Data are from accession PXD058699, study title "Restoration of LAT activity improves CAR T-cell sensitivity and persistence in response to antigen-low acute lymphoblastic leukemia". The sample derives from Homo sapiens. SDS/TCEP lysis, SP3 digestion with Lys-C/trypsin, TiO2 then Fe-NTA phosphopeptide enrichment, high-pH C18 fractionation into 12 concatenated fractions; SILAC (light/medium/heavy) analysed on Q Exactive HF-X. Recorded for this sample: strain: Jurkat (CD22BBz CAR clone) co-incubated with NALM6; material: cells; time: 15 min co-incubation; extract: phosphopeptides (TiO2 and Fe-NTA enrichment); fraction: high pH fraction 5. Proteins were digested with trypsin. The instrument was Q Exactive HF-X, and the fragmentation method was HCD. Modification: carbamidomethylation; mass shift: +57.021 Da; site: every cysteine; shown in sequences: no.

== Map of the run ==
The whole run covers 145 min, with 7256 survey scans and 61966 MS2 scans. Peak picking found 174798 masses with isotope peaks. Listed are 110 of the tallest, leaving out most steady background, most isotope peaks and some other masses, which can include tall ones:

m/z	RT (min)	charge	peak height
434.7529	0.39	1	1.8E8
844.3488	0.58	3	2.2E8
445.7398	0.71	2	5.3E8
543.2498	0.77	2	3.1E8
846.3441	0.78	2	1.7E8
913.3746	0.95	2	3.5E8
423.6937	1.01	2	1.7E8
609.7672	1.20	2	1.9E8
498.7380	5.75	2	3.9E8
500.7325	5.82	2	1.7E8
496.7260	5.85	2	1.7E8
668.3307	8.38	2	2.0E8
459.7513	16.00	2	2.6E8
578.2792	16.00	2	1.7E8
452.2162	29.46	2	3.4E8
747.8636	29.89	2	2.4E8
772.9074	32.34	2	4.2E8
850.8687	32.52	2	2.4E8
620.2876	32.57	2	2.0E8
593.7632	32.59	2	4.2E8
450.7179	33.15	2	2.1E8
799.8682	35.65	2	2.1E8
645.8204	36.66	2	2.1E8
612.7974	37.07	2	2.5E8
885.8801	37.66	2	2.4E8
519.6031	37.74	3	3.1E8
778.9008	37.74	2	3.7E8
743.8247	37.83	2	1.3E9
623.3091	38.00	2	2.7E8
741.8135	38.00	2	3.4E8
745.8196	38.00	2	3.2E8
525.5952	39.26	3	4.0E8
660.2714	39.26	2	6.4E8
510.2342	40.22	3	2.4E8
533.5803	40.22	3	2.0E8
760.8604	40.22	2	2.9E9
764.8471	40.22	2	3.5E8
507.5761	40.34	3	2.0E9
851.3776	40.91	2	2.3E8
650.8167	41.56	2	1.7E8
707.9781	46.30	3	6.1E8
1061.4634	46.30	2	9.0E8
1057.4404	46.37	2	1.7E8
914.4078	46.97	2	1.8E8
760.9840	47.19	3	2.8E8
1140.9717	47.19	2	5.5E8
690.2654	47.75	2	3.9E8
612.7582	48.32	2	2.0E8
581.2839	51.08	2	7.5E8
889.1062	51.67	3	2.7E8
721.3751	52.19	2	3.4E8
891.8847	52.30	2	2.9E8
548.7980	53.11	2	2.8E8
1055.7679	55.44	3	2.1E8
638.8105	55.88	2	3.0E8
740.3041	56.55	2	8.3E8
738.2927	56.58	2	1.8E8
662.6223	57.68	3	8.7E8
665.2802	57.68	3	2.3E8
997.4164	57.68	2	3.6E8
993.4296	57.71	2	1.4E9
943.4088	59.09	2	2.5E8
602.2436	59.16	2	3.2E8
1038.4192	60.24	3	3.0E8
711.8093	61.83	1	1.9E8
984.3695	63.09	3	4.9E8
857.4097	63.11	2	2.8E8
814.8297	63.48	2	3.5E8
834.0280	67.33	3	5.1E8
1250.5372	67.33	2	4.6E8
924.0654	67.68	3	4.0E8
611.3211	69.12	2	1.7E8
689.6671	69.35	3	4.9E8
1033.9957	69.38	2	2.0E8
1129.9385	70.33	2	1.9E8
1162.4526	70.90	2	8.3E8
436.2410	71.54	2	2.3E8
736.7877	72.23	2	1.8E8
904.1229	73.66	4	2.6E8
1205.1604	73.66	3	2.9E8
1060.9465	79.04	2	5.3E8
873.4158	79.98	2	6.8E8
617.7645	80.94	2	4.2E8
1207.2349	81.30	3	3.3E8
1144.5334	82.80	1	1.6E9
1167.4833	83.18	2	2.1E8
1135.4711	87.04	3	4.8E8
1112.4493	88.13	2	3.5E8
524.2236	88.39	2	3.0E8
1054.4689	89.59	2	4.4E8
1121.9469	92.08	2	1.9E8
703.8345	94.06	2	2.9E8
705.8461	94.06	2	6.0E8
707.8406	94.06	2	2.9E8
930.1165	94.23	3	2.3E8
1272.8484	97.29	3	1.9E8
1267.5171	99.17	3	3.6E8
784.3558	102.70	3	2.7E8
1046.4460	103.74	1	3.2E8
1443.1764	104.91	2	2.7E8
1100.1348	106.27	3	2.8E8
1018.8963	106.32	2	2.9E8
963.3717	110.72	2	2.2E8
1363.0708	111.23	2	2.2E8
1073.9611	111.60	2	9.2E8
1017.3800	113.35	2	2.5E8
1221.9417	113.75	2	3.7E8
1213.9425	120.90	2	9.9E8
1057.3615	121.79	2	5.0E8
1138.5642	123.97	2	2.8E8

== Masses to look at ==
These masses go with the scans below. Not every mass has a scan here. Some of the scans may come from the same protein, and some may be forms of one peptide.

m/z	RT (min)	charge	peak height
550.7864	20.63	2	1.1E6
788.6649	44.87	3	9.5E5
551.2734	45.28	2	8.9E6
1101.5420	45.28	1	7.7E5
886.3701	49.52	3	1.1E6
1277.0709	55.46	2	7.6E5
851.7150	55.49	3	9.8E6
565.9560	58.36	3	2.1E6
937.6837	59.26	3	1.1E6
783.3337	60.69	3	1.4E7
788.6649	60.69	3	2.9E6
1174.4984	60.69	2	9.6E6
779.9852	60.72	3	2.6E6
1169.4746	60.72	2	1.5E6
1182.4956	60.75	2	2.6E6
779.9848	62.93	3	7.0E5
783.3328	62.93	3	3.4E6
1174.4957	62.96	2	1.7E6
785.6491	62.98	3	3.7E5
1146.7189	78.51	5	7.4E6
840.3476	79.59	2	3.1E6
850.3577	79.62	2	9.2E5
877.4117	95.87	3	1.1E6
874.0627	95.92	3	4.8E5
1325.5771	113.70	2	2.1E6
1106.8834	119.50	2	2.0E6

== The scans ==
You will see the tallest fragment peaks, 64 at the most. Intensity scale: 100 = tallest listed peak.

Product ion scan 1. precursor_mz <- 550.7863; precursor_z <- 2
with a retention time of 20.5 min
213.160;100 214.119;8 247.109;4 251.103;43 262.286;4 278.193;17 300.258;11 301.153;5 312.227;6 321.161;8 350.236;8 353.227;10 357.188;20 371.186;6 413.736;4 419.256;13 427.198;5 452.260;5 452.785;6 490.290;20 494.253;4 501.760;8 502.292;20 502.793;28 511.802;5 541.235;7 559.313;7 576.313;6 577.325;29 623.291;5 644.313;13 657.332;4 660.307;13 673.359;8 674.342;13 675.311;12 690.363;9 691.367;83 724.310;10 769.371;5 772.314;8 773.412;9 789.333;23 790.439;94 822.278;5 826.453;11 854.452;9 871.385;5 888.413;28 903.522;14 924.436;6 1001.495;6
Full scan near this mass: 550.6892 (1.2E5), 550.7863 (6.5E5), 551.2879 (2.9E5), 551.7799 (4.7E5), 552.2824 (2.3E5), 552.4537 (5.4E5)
Annotated peaks: y3 +AQK[+4.0251] at 350.236, y6 +SAS[+79.9663] at 675.311, y7 +N at 789.333, y8 +V at 888.413, y9 +L at 1001.495, b2 +VL at 213.160, b3 +V at 312.227, y4-H3PO4 at 419.256, y5-H3PO4 at 490.290, y6-H3PO4 at 577.325, y7-H3PO4 at 691.367, y7-NH3 at 772.314, y8-H3PO4 at 790.439, y8-NH3 at 871.385, y9-H3PO4 at 903.522, y9-H3PO4++ at 452.260, internal VN at 214.119, internal VNS at 301.153
Putative IDs: {"VLVNSAS[+79.9663]AQK[+4.0251]": "fairly confident"}
From: CLIP-associating protein 2 (CLASP2, O75122)

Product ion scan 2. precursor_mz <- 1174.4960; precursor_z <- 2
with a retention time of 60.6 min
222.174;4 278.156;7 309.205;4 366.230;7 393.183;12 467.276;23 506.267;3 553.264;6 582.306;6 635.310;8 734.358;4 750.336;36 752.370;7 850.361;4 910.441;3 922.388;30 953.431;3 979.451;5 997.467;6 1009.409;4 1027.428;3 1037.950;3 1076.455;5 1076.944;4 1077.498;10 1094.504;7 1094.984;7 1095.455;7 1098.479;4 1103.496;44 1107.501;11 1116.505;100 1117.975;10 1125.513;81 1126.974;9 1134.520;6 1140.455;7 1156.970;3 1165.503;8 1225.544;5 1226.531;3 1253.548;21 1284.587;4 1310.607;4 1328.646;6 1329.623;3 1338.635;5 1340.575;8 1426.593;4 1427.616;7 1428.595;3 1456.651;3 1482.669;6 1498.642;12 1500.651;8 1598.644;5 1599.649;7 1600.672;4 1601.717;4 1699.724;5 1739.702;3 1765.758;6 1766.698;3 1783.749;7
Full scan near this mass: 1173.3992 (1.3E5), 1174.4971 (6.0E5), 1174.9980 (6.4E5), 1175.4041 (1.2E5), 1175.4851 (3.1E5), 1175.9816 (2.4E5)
Annotated peaks: y2 +AK[+4.0251] at 222.174, y3 +S at 309.205, y4 +G at 366.230, y5 +T at 467.276, y6 +D at 582.306, y8 +TS[+79.9663] at 850.361, y11 +SSA at 1095.455, y14 +SMI at 1426.593, y16 +GD at 1598.644, b2 +R[+6.0201]D at 278.156, b3 +D at 393.183, b4 +I at 506.267, b5 +E at 635.310, b6 +D at 750.336, b8 +GD at 922.388, b9 +S at 1009.409, b10 +M at 1140.455, b11 +I at 1253.548, b12 +S at 1340.575, b13 +S at 1427.616, b14 +A at 1498.642, b16 +TS[+79.9663] at 1766.698, y8-H3PO4 at 752.370, y10-H3PO4 at 910.441, y11-H3PO4 at 997.467, y14-H3PO4 at 1328.646, y20-NH3++ at 1027.428, b17-H3PO4 at 1783.749, a11 at 1225.544, prec-H3PO4++ at 1125.513, prec-H2O++ at 1165.503, y16 M+1 at 1599.649
Putative IDs: {"R[+6.0201]DDIEDGDSMISSATS[+79.9663]DTGSAK[+4.0251]": "fairly confident", "R[+6.0201]DDIEDGDSMISSAT[+79.9663]SDTGSAK[+4.0251]": "doubtful"}
Too few site-determining ions to place the modification firmly.
From: Protein polybromo-1 (PBRM1, Q86U86)

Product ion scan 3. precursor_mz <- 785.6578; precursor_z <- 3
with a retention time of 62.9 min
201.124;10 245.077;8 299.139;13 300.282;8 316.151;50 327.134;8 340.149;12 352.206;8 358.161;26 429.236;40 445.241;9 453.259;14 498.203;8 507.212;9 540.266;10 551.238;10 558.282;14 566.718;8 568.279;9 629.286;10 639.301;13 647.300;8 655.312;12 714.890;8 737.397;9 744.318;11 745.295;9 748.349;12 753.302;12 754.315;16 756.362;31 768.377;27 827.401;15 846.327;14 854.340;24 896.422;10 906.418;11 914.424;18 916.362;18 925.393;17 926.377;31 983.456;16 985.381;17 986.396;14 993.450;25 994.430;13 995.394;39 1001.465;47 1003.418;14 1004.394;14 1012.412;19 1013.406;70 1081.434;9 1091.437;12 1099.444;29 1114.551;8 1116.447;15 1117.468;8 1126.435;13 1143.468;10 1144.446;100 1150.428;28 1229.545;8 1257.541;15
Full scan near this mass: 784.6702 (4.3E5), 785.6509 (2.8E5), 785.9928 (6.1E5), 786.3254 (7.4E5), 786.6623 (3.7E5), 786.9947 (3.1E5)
Annotated peaks: y8 at 846.327, y10 +SA at 1004.394, y11 +S at 1091.437, b5 at 629.286, b6 +D at 744.318, b8 +GD at 916.362, b10 +SM[+15.9949] at 1150.428, y2-NH3 at 201.124, y5-H3PO4 at 445.241, y7-H3PO4 at 647.300, y8-H3PO4 at 748.349, y10-H3PO4 at 906.418, y10-H2O at 986.396, y11-H3PO4 at 993.450, y17-H2O++ at 854.340, b9-H2O at 985.381, b10-H2O++ at 566.718, internal DIE-H2O at 340.149, internal DIE at 358.161
Putative IDs: {"RDDIEDGDSM[+15.9949]ISSATSDT[+79.9663]GSAK picked at isotope +1": "tentative", "RDDIEDGDSM[+15.9949]ISSATSDTGS[+79.9663]AK picked at isotope +1": "tentative", "RDDIEDGDSM[+15.9949]ISSATS[+79.9663]DTGSAK picked at isotope +1": "doubtful"}
Too few site-determining ions to place the modification firmly.
From: Protein polybromo-1 (PBRM1, Q86U86)

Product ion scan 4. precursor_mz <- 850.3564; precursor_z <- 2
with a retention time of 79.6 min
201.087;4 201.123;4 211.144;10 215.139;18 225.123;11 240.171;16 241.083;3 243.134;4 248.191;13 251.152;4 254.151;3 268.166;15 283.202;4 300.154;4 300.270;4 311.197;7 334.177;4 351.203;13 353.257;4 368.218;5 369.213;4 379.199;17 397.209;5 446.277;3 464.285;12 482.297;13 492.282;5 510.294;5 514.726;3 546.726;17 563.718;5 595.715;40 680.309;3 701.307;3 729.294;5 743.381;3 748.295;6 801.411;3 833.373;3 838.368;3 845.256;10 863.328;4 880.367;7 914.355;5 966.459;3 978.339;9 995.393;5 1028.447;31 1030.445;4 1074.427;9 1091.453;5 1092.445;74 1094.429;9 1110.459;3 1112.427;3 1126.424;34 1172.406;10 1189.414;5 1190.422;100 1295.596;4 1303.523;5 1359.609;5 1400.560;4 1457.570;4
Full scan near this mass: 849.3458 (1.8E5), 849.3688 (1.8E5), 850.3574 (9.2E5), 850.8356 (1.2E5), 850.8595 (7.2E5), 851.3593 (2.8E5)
Annotated peaks: y2 +PK[+4.0251] at 248.191, y6 at 748.295, y8 +DD at 978.339, y10 +PD at 1190.422, y10++ at 595.715, y12 +PL at 1400.560, y13 +G at 1457.570, y13++ at 729.294, b2 +EL at 243.134, b3 +G at 300.154, b4 +P at 397.209, b5 +L at 510.294, y8-H3PO4 at 880.367, y9-H3PO4 at 995.393, y10-H3PO4 at 1092.445, y10-CH4SO at 1126.424, y10-H2O at 1172.406, y10-H3PO4++ at 546.726, y10-CH4SO++ at 563.718, y13-H3PO4 at 1359.609, y13-H3PO4++ at 680.309, b2-H2O at 225.123, b4-H2O at 379.199, b5-H2O at 492.282, a2 at 215.139, a4 at 369.213, a5 at 482.297, internal PL at 211.144, internal LGP at 268.166
Putative IDs: {"ELGPLPDDDDM[+15.9949]AS[+79.9663]PK[+4.0251]": "confident"}
From: Protein polybromo-1 (PBRM1, Q86U86)

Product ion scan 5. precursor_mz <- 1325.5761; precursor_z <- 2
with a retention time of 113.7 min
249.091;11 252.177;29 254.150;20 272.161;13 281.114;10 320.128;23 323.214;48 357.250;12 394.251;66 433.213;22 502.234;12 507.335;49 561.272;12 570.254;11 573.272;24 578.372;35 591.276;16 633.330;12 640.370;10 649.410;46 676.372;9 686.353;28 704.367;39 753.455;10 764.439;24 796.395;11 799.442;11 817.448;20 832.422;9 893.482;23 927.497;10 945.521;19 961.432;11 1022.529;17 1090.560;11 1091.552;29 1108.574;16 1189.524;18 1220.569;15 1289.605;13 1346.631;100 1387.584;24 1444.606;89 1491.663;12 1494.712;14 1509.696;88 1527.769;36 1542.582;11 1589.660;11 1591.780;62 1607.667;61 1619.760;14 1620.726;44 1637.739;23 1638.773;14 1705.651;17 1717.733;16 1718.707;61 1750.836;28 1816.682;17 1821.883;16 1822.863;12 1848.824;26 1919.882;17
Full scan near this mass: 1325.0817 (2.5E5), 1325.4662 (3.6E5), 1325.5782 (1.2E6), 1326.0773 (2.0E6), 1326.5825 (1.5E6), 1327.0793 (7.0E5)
Annotated peaks: y2 +AR[+6.0201] at 252.177, y3 +A at 323.214, y4 +A at 394.251, y5 +L at 507.335, y6 +A at 578.372, y7 +A at 649.410, y8 +D at 764.439, y9 +E at 893.482, y10 +E at 1022.529, y11 +S[+79.9663] at 1189.524, y14 +GS[+79.9663]E at 1542.582, y15 +Y at 1705.651, b3 +LSA at 272.161, b6 +ITM[+15.9949] at 633.330, b7 +A at 704.367, b8 +L at 817.448, b10 +QY at 1108.574, y13-H3PO4 at 1387.584, y15-H3PO4 at 1607.667, y16-NH3 at 1816.682, y17-H3PO4 at 1848.824, b3-H2O at 254.150, b7-CH4SO at 640.370, b7-H2O at 686.353, b8-CH4SO at 753.455, b8-H2O at 799.442, b9-H2O at 927.497, b10-H2O at 1090.560, b10-NH3 at 1091.552, b13-NH3 at 1444.606, a7 at 676.372, internal TM[+15.9949] at 249.091, internal TM[+15.9949]A at 320.128, internal AITM[+15.9949] at 433.213
Putative IDs: {"LSAITM[+15.9949]ALQYGS[+79.9663]ES[+79.9663]EEDAALAAAR[+6.0201]": "confident"}
From: Protein polybromo-1 (PBRM1, Q86U86)

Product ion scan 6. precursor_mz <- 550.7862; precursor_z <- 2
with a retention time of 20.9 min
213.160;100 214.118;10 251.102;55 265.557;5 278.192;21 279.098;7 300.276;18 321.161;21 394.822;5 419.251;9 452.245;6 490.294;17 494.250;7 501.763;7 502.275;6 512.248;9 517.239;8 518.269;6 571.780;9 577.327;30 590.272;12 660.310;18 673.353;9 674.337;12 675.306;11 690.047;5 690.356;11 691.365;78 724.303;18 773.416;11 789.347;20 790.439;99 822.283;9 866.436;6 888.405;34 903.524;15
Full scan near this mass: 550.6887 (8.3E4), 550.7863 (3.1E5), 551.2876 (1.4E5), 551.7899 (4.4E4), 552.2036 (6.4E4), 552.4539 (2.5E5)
The same precursor as scan 1 and at about the same time. Recurring here: scan 1's b2, y6, y7 and y8.
Annotated peaks: y4 at 517.239, y6 +SA at 675.306, y7 +N at 789.347, y8 +V at 888.405, b2 +VL at 213.160, y4-H3PO4 at 419.251, y5-H3PO4 at 490.294, y6-H3PO4 at 577.327, y7-H3PO4 at 691.365, y8-H3PO4 at 790.439, y9-H3PO4 at 903.524, internal VN at 214.118
Putative IDs: {"VLVNSAS[+79.9663]AQK[+4.0251]": "confident"}
From: CLIP-associating protein 2 (CLASP2, O75122)

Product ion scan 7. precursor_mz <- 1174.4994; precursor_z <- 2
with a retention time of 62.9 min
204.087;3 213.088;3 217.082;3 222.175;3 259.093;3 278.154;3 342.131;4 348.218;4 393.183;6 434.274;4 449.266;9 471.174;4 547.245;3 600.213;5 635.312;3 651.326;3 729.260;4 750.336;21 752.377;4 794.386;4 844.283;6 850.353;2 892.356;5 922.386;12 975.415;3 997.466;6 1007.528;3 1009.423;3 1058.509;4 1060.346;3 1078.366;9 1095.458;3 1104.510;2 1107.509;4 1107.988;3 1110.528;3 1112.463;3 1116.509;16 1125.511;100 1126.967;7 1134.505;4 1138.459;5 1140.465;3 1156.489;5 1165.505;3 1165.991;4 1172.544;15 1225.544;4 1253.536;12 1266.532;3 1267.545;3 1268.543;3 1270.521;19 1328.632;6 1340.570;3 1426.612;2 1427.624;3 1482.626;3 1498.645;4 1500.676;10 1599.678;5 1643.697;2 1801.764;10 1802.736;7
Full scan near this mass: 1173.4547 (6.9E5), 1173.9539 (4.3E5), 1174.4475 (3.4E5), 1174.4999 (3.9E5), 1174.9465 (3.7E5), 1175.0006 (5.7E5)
The same precursor as scan 2, but 2 min later. A modification may sit on another residue here, which would move the fragments between the two sites. Shared peaks include scan 2's b11, b12, b13, b14, y2, y8, y11 and y14.
Annotated peaks: y2 +AK[+4.0251] at 222.175, y5 +TGS[+79.9663] at 547.245, y8 +TSD at 850.353, y11 +SSA at 1095.458, y14 +SMI at 1426.612, b2 +R[+6.0201]D at 278.154, b3 +D at 393.183, b5 +IE at 635.312, b6 +D at 750.336, b8 +GD at 922.386, b9 +S at 1009.423, b10 +M at 1140.465, b11 +I at 1253.536, b12 +S at 1340.570, b13 +S at 1427.624, b14 +A at 1498.645, b15 +T at 1599.678, b17 +SD at 1801.764, y4-H3PO4 at 348.218, y5-H3PO4 at 449.266, y7-H3PO4 at 651.326, y8-H3PO4 at 752.377, y11-H3PO4 at 997.466, y14-H3PO4 at 1328.632, y16-H3PO4 at 1500.676, b17-H2O++ at 892.356, a10 at 1112.463, a11 at 1225.544, prec-H3PO4++ at 1125.511, prec-H2O++ at 1165.505, prec-NH3++ at 1165.991, internal DT at 217.082
Putative IDs: {"R[+6.0201]DDIEDGDSMISSATSDTGS[+79.9663]AK[+4.0251]": "leaning", "R[+6.0201]DDIEDGDSMISSATSDT[+79.9663]GSAK[+4.0251]": "doubtful"}
Too few site-determining ions to place the modification firmly.
From: Protein polybromo-1 (PBRM1, Q86U86)

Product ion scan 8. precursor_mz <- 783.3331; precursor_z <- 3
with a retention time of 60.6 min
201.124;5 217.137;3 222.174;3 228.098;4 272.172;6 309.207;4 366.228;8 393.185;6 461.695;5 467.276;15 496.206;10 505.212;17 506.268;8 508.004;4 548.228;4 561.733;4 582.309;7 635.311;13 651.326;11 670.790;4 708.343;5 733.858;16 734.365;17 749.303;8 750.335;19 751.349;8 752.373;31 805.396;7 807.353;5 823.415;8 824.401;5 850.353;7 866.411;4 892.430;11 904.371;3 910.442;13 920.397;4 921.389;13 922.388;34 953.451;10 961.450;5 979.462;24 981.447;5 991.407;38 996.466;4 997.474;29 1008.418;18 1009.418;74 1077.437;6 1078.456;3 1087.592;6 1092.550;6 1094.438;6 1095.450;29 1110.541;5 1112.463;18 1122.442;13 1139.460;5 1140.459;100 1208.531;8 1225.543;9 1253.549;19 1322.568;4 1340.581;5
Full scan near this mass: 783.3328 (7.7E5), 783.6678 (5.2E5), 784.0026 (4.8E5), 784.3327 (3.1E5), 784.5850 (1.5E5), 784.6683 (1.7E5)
The same neutral mass as scan 2, at another charge and at about the same time. Shared peaks include scan 2's b12, y2, y3, y4, y5, y6, y8 and y11.
Annotated peaks: y2 +AK[+4.0251] at 222.174, y3 +S at 309.207, y4 +G at 366.228, y5 +T at 467.276, y6 +D at 582.309, y7 +S[+79.9663] at 749.303, y8 +T at 850.353, y9 +A at 921.389, y10 +S at 1008.418, y11 +S at 1095.450, y11++ at 548.228, y12 +I at 1208.531, b3 +R[+6.0201]DD at 393.185, b4 +I at 506.268, b5 +E at 635.311, b6 +D at 750.335, b7 +G at 807.353, b8 +D at 922.388, b8++ at 461.695, b9 +S at 1009.418, b9++ at 505.212, b10 +M at 1140.459, b11 +I at 1253.549, b12 +S at 1340.581, b12++ at 670.790, y7-H3PO4 at 651.326, y8-H3PO4 at 752.373, y9-H3PO4 at 823.415, y10-H3PO4 at 910.442, y11-H3PO4 at 997.474, y11-H2O at 1077.437, y12-H3PO4 at 1110.541, b8-H2O at 904.371, b9-H2O at 991.407, b9-H2O++ at 496.206, b10-H2O at 1122.442, b10-H2O++ at 561.733, b12-H2O at 1322.568, a10 at 1112.463, a11 at 1225.543, internal IS at 201.124
Putative IDs: {"R[+6.0201]DDIEDGDSMISSATS[+79.9663]DTGSAK[+4.0251]": "confident"}
From: Protein polybromo-1 (PBRM1, Q86U86)

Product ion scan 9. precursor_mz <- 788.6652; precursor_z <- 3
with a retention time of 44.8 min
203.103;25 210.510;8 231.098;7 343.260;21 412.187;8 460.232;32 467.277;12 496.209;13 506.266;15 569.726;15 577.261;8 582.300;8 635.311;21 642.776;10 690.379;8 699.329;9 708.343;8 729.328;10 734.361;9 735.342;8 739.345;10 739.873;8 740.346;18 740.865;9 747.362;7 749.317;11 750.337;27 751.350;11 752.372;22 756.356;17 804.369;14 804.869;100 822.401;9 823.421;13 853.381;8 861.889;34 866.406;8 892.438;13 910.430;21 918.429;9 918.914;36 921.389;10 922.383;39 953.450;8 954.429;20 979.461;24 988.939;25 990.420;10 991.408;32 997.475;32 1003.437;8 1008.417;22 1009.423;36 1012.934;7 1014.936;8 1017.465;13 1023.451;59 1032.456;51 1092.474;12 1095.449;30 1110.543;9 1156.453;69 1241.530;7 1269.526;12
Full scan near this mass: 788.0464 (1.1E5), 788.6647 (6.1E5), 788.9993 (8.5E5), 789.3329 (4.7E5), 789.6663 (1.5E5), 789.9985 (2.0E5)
Compared with scan 8, this peptide measures about 16.00 Da heavier. Shared peaks include that scan's b6, b8, b9, y5, y6, y9, y10 and y11. Moved by the same mass: scan 8's b10 to 1156.453, b11 to 1269.526.
Annotated peaks: y5 at 467.277, y6 +D at 582.300, y9 +ATS[+79.9663] at 921.389, y10 +S at 1008.417, y11 +S at 1095.449, b4 at 506.266, b5 +E at 635.311, b6 +D at 750.337, b8 +GD at 922.383, b9 +S at 1009.423, b10 +M[+15.9949] at 1156.453, b11 +I at 1269.526, y8-H3PO4 at 752.372, y9-H3PO4 at 823.421, y10-H3PO4 at 910.430, y10-H2O at 990.420, y11-H3PO4 at 997.475, y12-H3PO4 at 1110.543, b9-H2O at 991.408, b9-H2O++ at 496.209, b10-H2O++ at 569.726, b14-NH3++ at 749.317
Putative IDs: {"R[+6.0201]DDIEDGDSM[+15.9949]ISSATS[+79.9663]DTGSAK[+4.0251]": "leaning", "R[+6.0201]DDIEDGDSM[+15.9949]ISSAT[+79.9663]SDTGSAK[+4.0251]": "doubtful"}
Too few site-determining ions to place the modification firmly.
From: Protein polybromo-1 (PBRM1, Q86U86)

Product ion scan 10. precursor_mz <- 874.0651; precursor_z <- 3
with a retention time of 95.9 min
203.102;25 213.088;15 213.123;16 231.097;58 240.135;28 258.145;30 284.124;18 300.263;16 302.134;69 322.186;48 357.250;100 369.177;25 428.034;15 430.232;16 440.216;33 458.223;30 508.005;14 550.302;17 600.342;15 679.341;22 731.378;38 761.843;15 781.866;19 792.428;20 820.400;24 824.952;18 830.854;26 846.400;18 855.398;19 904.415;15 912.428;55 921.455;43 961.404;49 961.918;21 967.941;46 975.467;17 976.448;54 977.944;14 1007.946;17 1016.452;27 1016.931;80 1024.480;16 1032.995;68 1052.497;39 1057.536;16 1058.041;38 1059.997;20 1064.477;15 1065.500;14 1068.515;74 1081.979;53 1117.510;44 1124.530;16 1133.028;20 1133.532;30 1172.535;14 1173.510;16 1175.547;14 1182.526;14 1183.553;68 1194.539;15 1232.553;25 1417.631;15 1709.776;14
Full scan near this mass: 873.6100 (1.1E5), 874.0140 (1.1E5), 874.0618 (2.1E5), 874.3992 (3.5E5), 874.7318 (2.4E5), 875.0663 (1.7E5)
Annotated peaks: y3 +PLK at 357.250, y5 +NE at 600.342, y6 +M at 731.378, y7 +D at 846.400, y13++ at 830.854, y15++ +NF at 961.404, y17++ +IQ at 1081.979, y18++ +A at 1117.510, y20++ +TE at 1232.553, b3 +GVT at 258.145, b5 +EA at 458.223, y10-H2O at 1172.535, y10-NH3 at 1173.510, y13-H3PO4++ at 781.866, y14-H3PO4 at 1709.776, y14-H3PO4++ at 855.398, y15-H3PO4++ at 912.428, y16-H3PO4++ at 976.448, y16-H2O++ at 1016.452, y16-NH3++ at 1016.931, y17-H3PO4++ at 1032.995, y18-H3PO4++ at 1068.515, y19-H3PO4++ at 1133.028, y20-H3PO4++ at 1183.553, b3-H2O at 240.135, b4-H2O at 369.177, b5-H2O at 440.216, a5 at 430.232, internal TE-CO at 203.102, internal TE-H2O at 213.088, internal TE at 231.097, internal TEA-H2O at 284.124, internal TEA at 302.134, y19-H3PO4++ M+1 at 1133.532
Putative IDs: {"GVTEAIQNFS[+79.9663]FRSQEDMNEPLK": "tentative", "GVTEAIQNFSFRS[+79.9663]QEDMNEPLK": "tentative"}
Too few site-determining ions to place the modification firmly.
From: CLIP-associating protein 2 (CLASP2, O75122)

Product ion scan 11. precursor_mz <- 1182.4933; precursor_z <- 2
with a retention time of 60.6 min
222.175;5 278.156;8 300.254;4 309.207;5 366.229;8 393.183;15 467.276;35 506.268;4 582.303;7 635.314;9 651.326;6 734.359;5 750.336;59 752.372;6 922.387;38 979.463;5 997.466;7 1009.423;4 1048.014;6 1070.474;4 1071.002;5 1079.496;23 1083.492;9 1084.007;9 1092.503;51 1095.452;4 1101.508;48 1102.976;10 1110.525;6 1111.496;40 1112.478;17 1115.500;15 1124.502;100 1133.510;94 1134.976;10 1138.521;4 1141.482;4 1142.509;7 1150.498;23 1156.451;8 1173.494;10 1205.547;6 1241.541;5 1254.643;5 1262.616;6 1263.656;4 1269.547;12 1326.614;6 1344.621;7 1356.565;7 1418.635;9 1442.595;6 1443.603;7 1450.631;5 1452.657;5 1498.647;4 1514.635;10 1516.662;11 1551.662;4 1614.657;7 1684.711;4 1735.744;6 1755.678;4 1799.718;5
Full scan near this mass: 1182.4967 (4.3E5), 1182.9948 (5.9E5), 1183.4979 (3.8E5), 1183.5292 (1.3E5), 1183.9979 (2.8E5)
Against scan 8, the neutral mass is about 15.99 Da heavier. Shared peaks include scan 8's b8, b9, y2, y3, y4, y5, y6 and y11. Moved by the same mass: that scan's b10 to 1156.451, b11 to 1269.547, b12 to 1356.565.
Annotated peaks: y2 +AK[+4.0251] at 222.175, y3 +S at 309.207, y4 +G at 366.229, y5 +T at 467.276, y6 +D at 582.303, y11 at 1095.452, y14 +SM[+15.9949]I at 1442.595, y16 +GD at 1614.657, b2 +R[+6.0201]D at 278.156, b3 +D at 393.183, b4 +I at 506.268, b5 +E at 635.314, b6 +D at 750.336, b8 +GD at 922.387, b9 +S at 1009.423, b10 +M[+15.9949] at 1156.451, b11 +I at 1269.547, b12 +S at 1356.565, b13 +S at 1443.603, b14 +A at 1514.635, y7-H3PO4 at 651.326, y8-H3PO4 at 752.372, y11-H3PO4 at 997.466, y14-H3PO4 at 1344.621, y16-H3PO4 at 1516.662, b11-CH4SO at 1205.547, b16-H3PO4 at 1684.711, a11 at 1241.541, prec-H3PO4++ at 1133.510, prec-CH4SO++ at 1150.498, prec-H2O++ at 1173.494
Putative IDs: {"R[+6.0201]DDIEDGDSM[+15.9949]ISSATS[+79.9663]DTGSAK[+4.0251]": "fairly confident", "R[+6.0201]DDIEDGDSM[+15.9949]ISSAT[+79.9663]SDTGSAK[+4.0251]": "doubtful"}
Too few site-determining ions to place the modification firmly.
From: Protein polybromo-1 (PBRM1, Q86U86)

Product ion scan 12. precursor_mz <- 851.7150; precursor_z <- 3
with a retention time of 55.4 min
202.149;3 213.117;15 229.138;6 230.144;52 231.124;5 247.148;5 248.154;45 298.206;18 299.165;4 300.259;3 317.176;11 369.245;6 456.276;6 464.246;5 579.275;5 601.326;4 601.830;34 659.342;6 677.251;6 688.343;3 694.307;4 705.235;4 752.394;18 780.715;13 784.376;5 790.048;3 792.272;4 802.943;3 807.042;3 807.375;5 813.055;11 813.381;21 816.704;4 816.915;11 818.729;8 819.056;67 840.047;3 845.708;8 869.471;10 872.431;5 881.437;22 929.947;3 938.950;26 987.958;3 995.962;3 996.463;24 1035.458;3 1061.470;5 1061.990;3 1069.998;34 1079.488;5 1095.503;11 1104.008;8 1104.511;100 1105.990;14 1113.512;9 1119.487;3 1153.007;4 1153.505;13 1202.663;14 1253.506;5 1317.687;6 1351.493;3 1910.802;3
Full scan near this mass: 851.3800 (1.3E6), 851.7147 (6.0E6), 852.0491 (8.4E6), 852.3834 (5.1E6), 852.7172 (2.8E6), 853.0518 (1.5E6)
Annotated peaks: y2 +FK[+4.0251] at 298.206, y3 +A at 369.245, y4 +S at 456.276, y9 at 869.471, y12 +GNR[+6.0201] at 1202.663, y12++ at 601.830, y13 +D at 1317.687, y13++ at 659.342, y15++ +SV at 752.394, y16++ +E at 816.915, y17++ +E at 881.437, y18++ +D at 938.950, y19++ +D at 996.463, y20++ +F at 1069.998, y21++ +S[+79.9663] at 1153.505, b2 +DK[+4.0251] at 248.154, b5 +S[+79.9663]FD at 677.251, b6 +D at 792.272, b11 at 1351.493, y17-H2O++ at 872.431, y18-H2O++ at 929.947, y19-NH3++ at 987.958, y21-H3PO4++ at 1104.511, b2-H2O at 230.144, b2-NH3 at 231.124, b3-H3PO4 at 317.176, b4-H3PO4 at 464.246, b5-H3PO4 at 579.275, b11-H3PO4 at 1253.506, b21-H3PO4++ at 1079.488, b22-H3PO4++ at 1153.007, prec-H3PO4+++ at 819.056, prec-H2O+++ at 845.708
Putative IDs: {"DK[+4.0251]S[+79.9663]FDDEESVDGNR[+6.0201]PSSAASAFK[+4.0251]": "confident"}
From: CLIP-associating protein 2 (CLASP2, O75122)

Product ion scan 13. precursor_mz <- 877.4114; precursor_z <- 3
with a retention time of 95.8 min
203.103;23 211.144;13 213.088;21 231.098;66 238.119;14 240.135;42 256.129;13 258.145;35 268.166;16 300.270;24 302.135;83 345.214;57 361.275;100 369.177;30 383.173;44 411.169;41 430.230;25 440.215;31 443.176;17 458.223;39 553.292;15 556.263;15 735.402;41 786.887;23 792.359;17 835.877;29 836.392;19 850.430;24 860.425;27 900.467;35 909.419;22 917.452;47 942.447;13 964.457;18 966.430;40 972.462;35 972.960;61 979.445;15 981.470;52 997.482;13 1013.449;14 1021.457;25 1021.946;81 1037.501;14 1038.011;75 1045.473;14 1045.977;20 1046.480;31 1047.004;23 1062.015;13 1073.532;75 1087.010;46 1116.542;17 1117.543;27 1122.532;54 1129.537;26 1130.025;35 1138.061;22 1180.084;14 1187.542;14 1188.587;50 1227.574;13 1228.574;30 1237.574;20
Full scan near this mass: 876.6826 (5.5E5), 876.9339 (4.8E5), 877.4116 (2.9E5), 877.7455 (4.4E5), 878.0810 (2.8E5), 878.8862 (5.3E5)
Annotated peaks: y3 +PLK[+4.0251] at 361.275, y6 +MNE at 735.402, y7 +D at 850.430, y12++ at 792.359, y13++ +S at 835.877, y14++ +F at 909.419, y15++ +N at 966.430, y17++ +IQ at 1087.010, y18++ +A at 1122.532, y20++ +TE at 1237.574, b3 +GVT at 258.145, b5 +EA at 458.223, y13-H3PO4++ at 786.887, y14-H3PO4++ at 860.425, y15-H3PO4++ at 917.452, y16-H3PO4++ at 981.470, y16-H2O++ at 1021.457, y16-NH3++ at 1021.946, y17-H3PO4++ at 1038.011, y18-H3PO4++ at 1073.532, y19-H3PO4++ at 1138.061, y20-H3PO4++ at 1188.587, y20-H2O++ at 1228.574, b3-H2O at 240.135, b4-H2O at 369.177, b5-H2O at 440.215, b6-H2O at 553.292, a5 at 430.230, internal TE-CO at 203.103, internal PL at 211.144, internal TE-H2O at 213.088, internal TE at 231.098, internal TEA at 302.135
Putative IDs: {"GVTEAIQNFSFR[+6.0201]S[+79.9663]QEDMNEPLK[+4.0251]": "leaning", "GVTEAIQNFS[+79.9663]FR[+6.0201]SQEDMNEPLK[+4.0251]": "doubtful"}
Too few site-determining ions to place the modification firmly.
From: CLIP-associating protein 2 (CLASP2, O75122)

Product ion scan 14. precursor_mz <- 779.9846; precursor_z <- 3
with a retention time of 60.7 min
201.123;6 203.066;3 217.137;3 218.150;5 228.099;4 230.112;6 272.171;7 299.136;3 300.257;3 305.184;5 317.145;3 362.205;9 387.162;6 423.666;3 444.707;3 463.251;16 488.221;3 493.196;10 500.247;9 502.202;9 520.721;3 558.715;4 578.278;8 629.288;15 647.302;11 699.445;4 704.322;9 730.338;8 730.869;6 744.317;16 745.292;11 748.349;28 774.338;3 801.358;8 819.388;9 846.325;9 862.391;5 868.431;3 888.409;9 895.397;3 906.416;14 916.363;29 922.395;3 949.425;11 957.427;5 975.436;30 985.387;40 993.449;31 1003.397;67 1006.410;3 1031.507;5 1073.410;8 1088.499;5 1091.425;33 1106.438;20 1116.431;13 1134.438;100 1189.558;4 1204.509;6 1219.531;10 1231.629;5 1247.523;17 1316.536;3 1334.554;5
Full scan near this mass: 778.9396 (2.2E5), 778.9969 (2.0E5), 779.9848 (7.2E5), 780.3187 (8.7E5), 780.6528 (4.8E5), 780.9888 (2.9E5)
Annotated peaks: y2 +AK at 218.150, y3 +S at 305.184, y4 +G at 362.205, y5 +T at 463.251, y6 +D at 578.278, y8 +TS[+79.9663] at 846.325, y8++ at 423.666, y11 +SSA at 1091.425, y12 +I at 1204.509, b3 +RDD at 387.162, b4 +I at 500.247, b5 +E at 629.288, b6 +D at 744.317, b8 +GD at 916.363, b9 +S at 1003.397, b9++ at 502.202, b10 +M at 1134.438, b11 +I at 1247.523, b12 +S at 1334.554, y2-NH3 at 201.123, y7-H3PO4 at 647.302, y8-H3PO4 at 748.349, y9-H3PO4 at 819.388, y10-H3PO4 at 906.416, y11-H3PO4 at 993.449, y11-H2O at 1073.410, b9-H2O at 985.387, b9-H2O++ at 493.196, b10-H2O at 1116.431, b10-H2O++ at 558.715, b12-H2O at 1316.536, a10 at 1106.438, a11 at 1219.531, internal DS at 203.066, internal TGSA at 317.145
Putative IDs: {"RDDIEDGDSMISSATS[+79.9663]DTGSAK": "fairly confident", "RDDIEDGDSMISSAT[+79.9663]SDTGSAK": "doubtful"}
Too few site-determining ions to place the modification firmly.
From: Protein polybromo-1 (PBRM1, Q86U86)

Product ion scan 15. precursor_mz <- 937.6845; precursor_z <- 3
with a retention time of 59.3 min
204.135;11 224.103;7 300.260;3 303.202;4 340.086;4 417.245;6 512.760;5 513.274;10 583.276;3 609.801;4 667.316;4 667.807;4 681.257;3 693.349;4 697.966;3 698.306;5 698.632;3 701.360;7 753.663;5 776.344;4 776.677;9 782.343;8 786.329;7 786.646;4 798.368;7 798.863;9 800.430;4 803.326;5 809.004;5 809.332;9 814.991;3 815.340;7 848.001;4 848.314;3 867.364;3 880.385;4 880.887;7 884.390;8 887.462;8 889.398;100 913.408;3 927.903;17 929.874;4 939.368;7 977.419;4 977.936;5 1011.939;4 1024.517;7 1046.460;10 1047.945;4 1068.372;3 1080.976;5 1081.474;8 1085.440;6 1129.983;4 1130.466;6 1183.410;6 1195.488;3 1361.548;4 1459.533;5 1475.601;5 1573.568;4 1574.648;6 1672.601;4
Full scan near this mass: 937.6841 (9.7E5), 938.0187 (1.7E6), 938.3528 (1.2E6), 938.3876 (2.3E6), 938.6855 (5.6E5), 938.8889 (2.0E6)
Annotated peaks: y5 at 513.274, y7 +ST at 701.360, y8 +V at 800.430, y9 +S at 887.462, y10 +H at 1024.517, y10++ at 512.760, y12++ +GH at 609.801, y13++ +D at 667.316, y15++ +FD at 798.368, y17++ +GD at 884.390, y18++ +S at 927.903, y19++ +V at 977.419, b3 +ATS[+79.9663] at 340.086, y20-H3PO4++ at 1011.939, y15++ M+1 at 798.863
Putative IDs: {"ATS[+79.9663]PSS[+79.9663]S[+79.9663]VSGDFDDGHHSVSTPGPSR": "doubtful", "ATS[+79.9663]PS[+79.9663]SS[+79.9663]VSGDFDDGHHSVSTPGPSR": "doubtful", "AT[+79.9663]S[+79.9663]PSSS[+79.9663]VSGDFDDGHHSVSTPGPSR": "doubtful", "ATS[+79.9663]PS[+79.9663]S[+79.9663]SVSGDFDDGHHSVSTPGPSR": "doubtful"}
Too few site-determining ions to place the modification firmly.
From: Protein polybromo-1 (PBRM1, Q86U86), if the peptide is right

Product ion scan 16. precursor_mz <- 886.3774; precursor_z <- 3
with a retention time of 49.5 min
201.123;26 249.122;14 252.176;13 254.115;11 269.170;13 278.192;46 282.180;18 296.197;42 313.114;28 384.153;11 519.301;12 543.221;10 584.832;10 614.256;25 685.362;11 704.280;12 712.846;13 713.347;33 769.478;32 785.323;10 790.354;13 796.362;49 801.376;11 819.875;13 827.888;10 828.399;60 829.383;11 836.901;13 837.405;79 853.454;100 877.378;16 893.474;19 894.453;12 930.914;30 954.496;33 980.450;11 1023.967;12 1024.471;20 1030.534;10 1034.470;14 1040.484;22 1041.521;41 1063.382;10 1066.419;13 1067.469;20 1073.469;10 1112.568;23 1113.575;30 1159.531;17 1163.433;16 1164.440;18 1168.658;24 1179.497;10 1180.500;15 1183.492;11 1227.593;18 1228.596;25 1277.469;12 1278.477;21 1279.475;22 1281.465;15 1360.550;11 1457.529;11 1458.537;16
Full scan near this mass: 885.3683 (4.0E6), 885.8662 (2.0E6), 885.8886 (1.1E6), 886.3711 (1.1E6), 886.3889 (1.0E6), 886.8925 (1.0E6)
Annotated peaks: y5 at 519.301, y9 at 893.474, y10 +H at 1030.534, y15++ at 801.376, y18++ +SGD at 930.914, y19++ +V at 980.450, y20++ +S at 1023.967, y21++ +S at 1067.469, y23++ +PS at 1159.531, y20++ M+1 at 1024.471
Putative IDs: {"ATS[+79.9663]PSSSVSGDFDDGHHSVSTPGPSR[+6.0201]": "leaning", "AT[+79.9663]SPSSSVSGDFDDGHHSVSTPGPSR[+6.0201]": "doubtful"}
Too few site-determining ions to place the modification firmly.
From: Protein polybromo-1 (PBRM1, Q86U86)

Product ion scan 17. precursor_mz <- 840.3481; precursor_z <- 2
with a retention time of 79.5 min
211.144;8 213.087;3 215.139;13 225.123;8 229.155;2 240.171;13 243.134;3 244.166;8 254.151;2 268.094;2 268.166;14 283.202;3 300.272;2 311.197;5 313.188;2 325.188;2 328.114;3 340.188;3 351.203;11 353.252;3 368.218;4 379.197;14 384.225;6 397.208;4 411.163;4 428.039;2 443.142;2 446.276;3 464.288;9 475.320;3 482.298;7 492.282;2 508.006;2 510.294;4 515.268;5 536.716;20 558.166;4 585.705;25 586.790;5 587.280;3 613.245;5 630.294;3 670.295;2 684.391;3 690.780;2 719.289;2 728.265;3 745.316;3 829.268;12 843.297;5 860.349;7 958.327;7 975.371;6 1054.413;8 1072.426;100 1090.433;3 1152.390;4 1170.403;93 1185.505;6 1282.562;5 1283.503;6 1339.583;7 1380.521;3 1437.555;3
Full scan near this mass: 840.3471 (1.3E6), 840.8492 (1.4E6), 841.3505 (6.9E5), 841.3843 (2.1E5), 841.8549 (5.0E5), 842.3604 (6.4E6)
Against scan 4, this peptide measures about 20.02 Da lighter. The peaks in common include scan 4's b2, b4 and b5. Shifted by that mass, divided by the ion's charge: that scan's y6 to 728.265, y8 to 958.327, y10 to 1170.403, y10++ to 585.705, y12 to 1380.521.
Annotated peaks: y2 +PK at 244.166, y3 +S[+79.9663] at 411.163, y5 +MA at 613.245, y6 +D at 728.265, y7 +D at 843.297, y8 +D at 958.327, y10 +PD at 1170.403, y10++ at 585.705, y11 +L at 1283.503, y12 +P at 1380.521, y12++ at 690.780, y13 +G at 1437.555, y13++ at 719.289, b2 +EL at 243.134, b4 +GP at 397.208, b5 +L at 510.294, y3-H3PO4 at 313.188, y4-H3PO4 at 384.225, y5-H3PO4 at 515.268, y6-H3PO4 at 630.294, y7-H3PO4 at 745.316, y8-H3PO4 at 860.349, y9-H3PO4 at 975.371, y10-H3PO4 at 1072.426, y10-H2O at 1152.390, y10-H3PO4++ at 536.716, y11-H3PO4 at 1185.505, y12-H3PO4 at 1282.562, y13-H3PO4 at 1339.583, y13-H3PO4++ at 670.295, b2-H2O at 225.123, b4-H2O at 379.197, b5-H2O at 492.282, a2 at 215.139, a5 at 482.298, internal PL at 211.144, internal PD at 213.087, internal LGP at 268.166, internal PDD at 328.114, internal PDDD at 443.142, internal PDDDD at 558.166
Putative IDs: {"ELGPLPDDDDMAS[+79.9663]PK": "confident"}
From: Protein polybromo-1 (PBRM1, Q86U86)

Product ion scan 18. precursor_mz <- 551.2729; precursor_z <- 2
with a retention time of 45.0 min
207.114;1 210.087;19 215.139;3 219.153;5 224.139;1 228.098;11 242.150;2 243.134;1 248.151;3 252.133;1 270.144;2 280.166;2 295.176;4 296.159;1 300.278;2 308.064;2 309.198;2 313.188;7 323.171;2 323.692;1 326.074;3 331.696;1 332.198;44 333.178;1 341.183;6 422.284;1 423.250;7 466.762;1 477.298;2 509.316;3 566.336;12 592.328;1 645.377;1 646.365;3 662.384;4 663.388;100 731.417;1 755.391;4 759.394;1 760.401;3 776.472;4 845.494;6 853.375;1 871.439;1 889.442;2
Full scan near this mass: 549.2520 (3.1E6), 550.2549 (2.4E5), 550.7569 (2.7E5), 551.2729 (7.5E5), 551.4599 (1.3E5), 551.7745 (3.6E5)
Annotated peaks: y2 +QR[+6.0201] at 309.198, y3 +L at 422.284, y4 +S at 509.316, y5 +G at 566.336, y6 +P at 663.388, y6++ at 332.198, y7 +L at 776.472, b3 +ASS[+79.9663] at 326.074, y6-H2O at 645.377, y6-NH3 at 646.365, y8-H3PO4 at 845.494, y8-H3PO4++ at 423.250, y9-H3PO4++ at 466.762, b3-H3PO4 at 228.098, b3-H2O at 308.064, b4-H3PO4 at 341.183, internal LQ at 242.150
Putative IDs: {"ASS[+79.9663]LPGSLQR[+6.0201]": "fairly confident"}
From: CLIP-associating protein 2 (CLASP2, O75122)

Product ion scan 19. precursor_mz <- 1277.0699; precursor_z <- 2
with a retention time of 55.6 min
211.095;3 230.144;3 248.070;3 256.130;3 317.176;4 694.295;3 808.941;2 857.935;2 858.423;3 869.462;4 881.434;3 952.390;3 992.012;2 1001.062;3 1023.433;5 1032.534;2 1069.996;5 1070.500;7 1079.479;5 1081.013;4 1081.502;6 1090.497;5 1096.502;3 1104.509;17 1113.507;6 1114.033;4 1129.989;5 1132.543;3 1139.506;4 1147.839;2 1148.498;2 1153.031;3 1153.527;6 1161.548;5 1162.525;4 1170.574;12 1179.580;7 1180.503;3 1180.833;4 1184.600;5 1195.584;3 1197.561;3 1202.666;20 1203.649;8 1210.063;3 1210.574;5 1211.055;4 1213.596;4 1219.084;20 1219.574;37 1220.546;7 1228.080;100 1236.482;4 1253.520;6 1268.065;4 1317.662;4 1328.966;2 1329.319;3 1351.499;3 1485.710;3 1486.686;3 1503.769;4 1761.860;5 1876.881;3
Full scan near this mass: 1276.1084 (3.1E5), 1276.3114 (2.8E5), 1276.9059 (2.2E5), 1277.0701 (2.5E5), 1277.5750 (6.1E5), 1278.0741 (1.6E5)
The same neutral mass as scan 12, in a different charge state and at about the same time. The peaks in common include scan 12's b11, y9, y12, y13, y17++ and y20++.
Annotated peaks: y9 at 869.462, y12 +GNR[+6.0201] at 1202.666, y13 +D at 1317.662, y15 +SV at 1503.769, y17 +EE at 1761.860, y17++ at 881.434, y18 +D at 1876.881, y20++ +FD at 1069.996, y22++ +K[+4.0251]S[+79.9663] at 1219.574, b10 at 1236.482, b11 +D at 1351.499, y21-H3PO4++ at 1104.509, y22-H3PO4++ at 1170.574, y22-H2O++ at 1210.574, y22-NH3++ at 1211.055, b2-H2O at 230.144, b3-H3PO4 at 317.176, b6-H3PO4 at 694.295, b8-H3PO4 at 952.390, b11-H3PO4 at 1253.520, b21-H3PO4++ at 1079.479, b22-H3PO4++ at 1153.031, prec-H3PO4++ at 1228.080, prec-H2O++ at 1268.065, y20++ M+1 at 1070.500, b22-H3PO4++ M+1 at 1153.527
Putative IDs: {"DK[+4.0251]S[+79.9663]FDDEESVDGNR[+6.0201]PSSAASAFK[+4.0251]": "confident"}
From: CLIP-associating protein 2 (CLASP2, O75122)

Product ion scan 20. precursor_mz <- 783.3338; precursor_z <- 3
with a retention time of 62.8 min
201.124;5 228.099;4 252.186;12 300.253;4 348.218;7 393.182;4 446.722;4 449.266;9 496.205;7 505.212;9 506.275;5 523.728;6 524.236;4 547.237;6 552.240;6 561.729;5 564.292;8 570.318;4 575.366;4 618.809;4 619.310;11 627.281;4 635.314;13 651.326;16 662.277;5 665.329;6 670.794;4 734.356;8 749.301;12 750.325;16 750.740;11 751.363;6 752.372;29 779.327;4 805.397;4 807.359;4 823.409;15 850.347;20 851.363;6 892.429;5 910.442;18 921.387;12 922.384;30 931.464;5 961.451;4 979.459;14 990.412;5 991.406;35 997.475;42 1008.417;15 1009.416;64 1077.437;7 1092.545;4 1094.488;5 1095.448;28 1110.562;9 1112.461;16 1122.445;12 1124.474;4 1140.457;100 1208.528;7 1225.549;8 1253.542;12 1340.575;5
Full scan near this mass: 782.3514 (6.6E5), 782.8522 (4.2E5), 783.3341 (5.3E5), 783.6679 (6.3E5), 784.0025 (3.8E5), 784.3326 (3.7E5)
Same precursor as scan 8, but 2 min later. A modification may sit on another residue here, which would move the fragments between the two sites. Recurring here: that scan's b12, b12++, y7, y8, y9, y10, y11 and y12.
Annotated peaks: y5 at 547.237, y6 +D at 662.277, y7 +S at 749.301, y8 +T at 850.347, y9 +A at 921.387, y10 +S at 1008.417, y11 +S at 1095.448, y12 +I at 1208.528, b3 +R[+6.0201]DD at 393.182, b5 +IE at 635.314, b7 +DG at 807.359, b8 +D at 922.384, b9 +S at 1009.416, b9++ at 505.212, b10 +M at 1140.457, b11 +I at 1253.542, b11++ at 627.281, b12 +S at 1340.575, b12++ at 670.794, y4-H3PO4 at 348.218, y5-H3PO4 at 449.266, y6-H3PO4 at 564.292, y7-H3PO4 at 651.326, y8-H3PO4 at 752.372, y9-H3PO4 at 823.409, y10-H3PO4 at 910.442, y10-H2O at 990.412, y11-H3PO4 at 997.475, y11-H2O at 1077.437, y12-H3PO4 at 1110.562, b9-H2O at 991.406, b9-H2O++ at 496.205, b10-H2O at 1122.445, b10-H2O++ at 561.729, a10 at 1112.461, a11 at 1225.549, internal IS at 201.124
Putative IDs: {"R[+6.0201]DDIEDGDSMISSATSDTGS[+79.9663]AK[+4.0251]": "fairly confident", "R[+6.0201]DDIEDGDSMISSATSDT[+79.9663]GSAK[+4.0251]": "doubtful"}
Too few site-determining ions to place the modification firmly.
From: Protein polybromo-1 (PBRM1, Q86U86)

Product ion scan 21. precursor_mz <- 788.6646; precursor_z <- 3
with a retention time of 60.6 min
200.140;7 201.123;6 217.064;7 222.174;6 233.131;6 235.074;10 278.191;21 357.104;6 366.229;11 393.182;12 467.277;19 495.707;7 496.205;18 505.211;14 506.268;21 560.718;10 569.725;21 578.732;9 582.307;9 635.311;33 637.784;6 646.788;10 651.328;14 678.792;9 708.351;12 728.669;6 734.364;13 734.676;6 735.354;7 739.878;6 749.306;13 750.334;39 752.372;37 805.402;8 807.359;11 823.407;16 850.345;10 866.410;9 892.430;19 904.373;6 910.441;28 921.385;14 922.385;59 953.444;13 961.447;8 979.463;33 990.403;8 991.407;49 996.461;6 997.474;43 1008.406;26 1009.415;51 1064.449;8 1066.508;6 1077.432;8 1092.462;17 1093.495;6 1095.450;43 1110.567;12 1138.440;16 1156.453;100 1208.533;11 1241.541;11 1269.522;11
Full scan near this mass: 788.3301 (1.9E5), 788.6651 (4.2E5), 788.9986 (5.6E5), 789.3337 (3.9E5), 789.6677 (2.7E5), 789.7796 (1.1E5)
Same neutral mass as scan 11, at another charge and at about the same time. Recurring here: that scan's b9, b10, b11, y2, y4, y5, y6 and y11.
Annotated peaks: y2 +AK[+4.0251] at 222.174, y4 +GS at 366.229, y5 +T at 467.277, y6 +D at 582.307, y7 +S[+79.9663] at 749.306, y8 +T at 850.345, y9 +A at 921.385, y10 +S at 1008.406, y11 +S at 1095.450, y12 +I at 1208.533, b3 +R[+6.0201]DD at 393.182, b4 +I at 506.268, b5 +E at 635.311, b6 +D at 750.334, b7 +G at 807.359, b8 +D at 922.385, b9 +S at 1009.415, b9++ at 505.211, b10 +M[+15.9949] at 1156.453, b10++ at 578.732, b11 +I at 1269.522, b12++ +S at 678.792, y7-H3PO4 at 651.328, y8-H3PO4 at 752.372, y9-H3PO4 at 823.407, y10-H3PO4 at 910.441, y10-H2O at 990.403, y10-H2O++ at 495.707, y11-H3PO4 at 997.474, y11-H2O at 1077.432, y12-H3PO4 at 1110.567, b8-H2O at 904.373, b9-H2O at 991.407, b9-H2O++ at 496.205, b10-H2O at 1138.440, b10-H2O++ at 569.725, a11 at 1241.541, internal IS at 201.123, internal SM[+15.9949]-H2O at 217.064, internal SM[+15.9949] at 235.074
Putative IDs: {"R[+6.0201]DDIEDGDSM[+15.9949]ISSATS[+79.9663]DTGSAK[+4.0251]": "confident"}
From: Protein polybromo-1 (PBRM1, Q86U86)

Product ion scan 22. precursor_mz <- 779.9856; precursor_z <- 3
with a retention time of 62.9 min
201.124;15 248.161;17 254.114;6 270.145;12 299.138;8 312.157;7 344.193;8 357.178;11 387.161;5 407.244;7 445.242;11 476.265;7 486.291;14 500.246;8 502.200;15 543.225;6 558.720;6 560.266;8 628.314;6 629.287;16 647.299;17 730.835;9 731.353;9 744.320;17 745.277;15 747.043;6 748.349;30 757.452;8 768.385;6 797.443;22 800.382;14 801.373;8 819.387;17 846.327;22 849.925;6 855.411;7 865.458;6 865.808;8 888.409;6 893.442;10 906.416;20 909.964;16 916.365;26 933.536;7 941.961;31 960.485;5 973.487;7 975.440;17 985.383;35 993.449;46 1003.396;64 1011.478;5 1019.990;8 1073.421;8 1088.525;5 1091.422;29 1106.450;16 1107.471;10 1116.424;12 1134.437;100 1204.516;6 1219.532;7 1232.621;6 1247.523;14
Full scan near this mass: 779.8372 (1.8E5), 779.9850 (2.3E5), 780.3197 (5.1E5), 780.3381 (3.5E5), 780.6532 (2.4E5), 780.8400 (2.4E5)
Same precursor as scan 14, but 2 min later. A modification may sit on another residue here, which would move the fragments between the two sites. Shared peaks include that scan's b8, b9, b9++, b10, b11, y8, y11 and y12.
Annotated peaks: y5 at 543.225, y7 +SD at 745.277, y8 +T at 846.327, y11 +SSA at 1091.422, y12 +I at 1204.516, b3 +RDD at 387.161, b4 +I at 500.246, b5 +E at 629.287, b6 +D at 744.320, b8 +GD at 916.365, b9 +S at 1003.396, b9++ at 502.200, b10 +M at 1134.437, b11 +I at 1247.523, y2-NH3 at 201.124, y4-H3PO4 at 344.193, y5-H3PO4 at 445.242, y6-H3PO4 at 560.266, y7-H3PO4 at 647.299, y8-H3PO4 at 748.349, y9-H3PO4 at 819.387, y10-H3PO4 at 906.416, y11-H3PO4 at 993.449, y11-H2O at 1073.421, b9-H2O at 985.383, b10-H2O at 1116.424, b10-H2O++ at 558.720, a10 at 1106.450, a11 at 1219.532
Putative IDs: {"RDDIEDGDSMISSATSDTGS[+79.9663]AK": "fairly confident", "RDDIEDGDSMISSATSDT[+79.9663]GSAK": "doubtful"}
Too few site-determining ions to place the modification firmly.
From: Protein polybromo-1 (PBRM1, Q86U86)

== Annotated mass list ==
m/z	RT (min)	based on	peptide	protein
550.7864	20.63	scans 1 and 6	VLVNSAS[+79.9663]AQK[+4.0251]	CLASP2
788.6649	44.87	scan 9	R[+6.0201]DDIEDGDSM[+15.9949]ISSATS[+79.9663]DTGSAK[+4.0251] (site uncertain)	PBRM1
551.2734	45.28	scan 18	ASS[+79.9663]LPGSLQR[+6.0201]	CLASP2
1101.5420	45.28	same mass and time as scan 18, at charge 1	ASS[+79.9663]LPGSLQR[+6.0201]	CLASP2
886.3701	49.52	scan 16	ATS[+79.9663]PSSSVSGDFDDGHHSVSTPGPSR[+6.0201] (site uncertain)	PBRM1
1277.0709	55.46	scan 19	DK[+4.0251]S[+79.9663]FDDEESVDGNR[+6.0201]PSSAASAFK[+4.0251]	CLASP2
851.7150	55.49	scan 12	DK[+4.0251]S[+79.9663]FDDEESVDGNR[+6.0201]PSSAASAFK[+4.0251]	CLASP2
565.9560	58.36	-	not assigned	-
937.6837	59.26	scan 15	ATS[+79.9663]PSS[+79.9663]S[+79.9663]VSGDFDDGHHSVSTPGPSR (only a guess)	PBRM1, if the peptide is right
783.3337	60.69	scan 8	R[+6.0201]DDIEDGDSMISSATS[+79.9663]DTGSAK[+4.0251]	PBRM1
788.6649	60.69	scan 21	R[+6.0201]DDIEDGDSM[+15.9949]ISSATS[+79.9663]DTGSAK[+4.0251]	PBRM1
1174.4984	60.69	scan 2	R[+6.0201]DDIEDGDSMISSATS[+79.9663]DTGSAK[+4.0251] (site uncertain)	PBRM1
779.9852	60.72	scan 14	RDDIEDGDSMISSATS[+79.9663]DTGSAK (site uncertain)	PBRM1
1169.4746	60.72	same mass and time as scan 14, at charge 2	RDDIEDGDSMISSATS[+79.9663]DTGSAK (site uncertain)	PBRM1
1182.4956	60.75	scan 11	R[+6.0201]DDIEDGDSM[+15.9949]ISSATS[+79.9663]DTGSAK[+4.0251] (site uncertain)	PBRM1
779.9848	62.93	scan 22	RDDIEDGDSMISSATSDTGS[+79.9663]AK (site uncertain)	PBRM1
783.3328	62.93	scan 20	R[+6.0201]DDIEDGDSMISSATSDTGS[+79.9663]AK[+4.0251] (site uncertain)	PBRM1
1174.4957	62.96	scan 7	R[+6.0201]DDIEDGDSMISSATSDTGS[+79.9663]AK[+4.0251] (site uncertain)	PBRM1
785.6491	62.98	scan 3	RDDIEDGDSM[+15.9949]ISSATSDT[+79.9663]GSAK picked at isotope +1 (site uncertain)	PBRM1
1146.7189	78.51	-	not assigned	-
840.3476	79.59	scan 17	ELGPLPDDDDMAS[+79.9663]PK	PBRM1
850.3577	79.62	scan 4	ELGPLPDDDDM[+15.9949]AS[+79.9663]PK[+4.0251]	PBRM1
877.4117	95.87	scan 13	GVTEAIQNFSFR[+6.0201]S[+79.9663]QEDMNEPLK[+4.0251] (site uncertain)	CLASP2
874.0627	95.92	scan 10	GVTEAIQNFS[+79.9663]FRSQEDMNEPLK (site uncertain)	CLASP2
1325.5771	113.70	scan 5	LSAITM[+15.9949]ALQYGS[+79.9663]ES[+79.9663]EEDAALAAAR[+6.0201]	PBRM1
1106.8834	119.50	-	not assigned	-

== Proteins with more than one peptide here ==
- Scans 1, 6, 10, 12, 13, 18 and 19: 4 peptides of CLIP-associating protein 2 (CLASP2, O75122). These scans cover residues 6-28, 358-367, 483-492 and 943-964 of its 1294 residues.
- Scans 2, 3, 4, 5, 7, 8, 9, 11, 14, 16, 17, 20, 21 and 22: 4 peptides of Protein polybromo-1 (PBRM1, Q86U86). These scans cover residues 8-33, 342-365, 490-511 and 624-638 of its 1689 residues. Scan 15 may belong here too.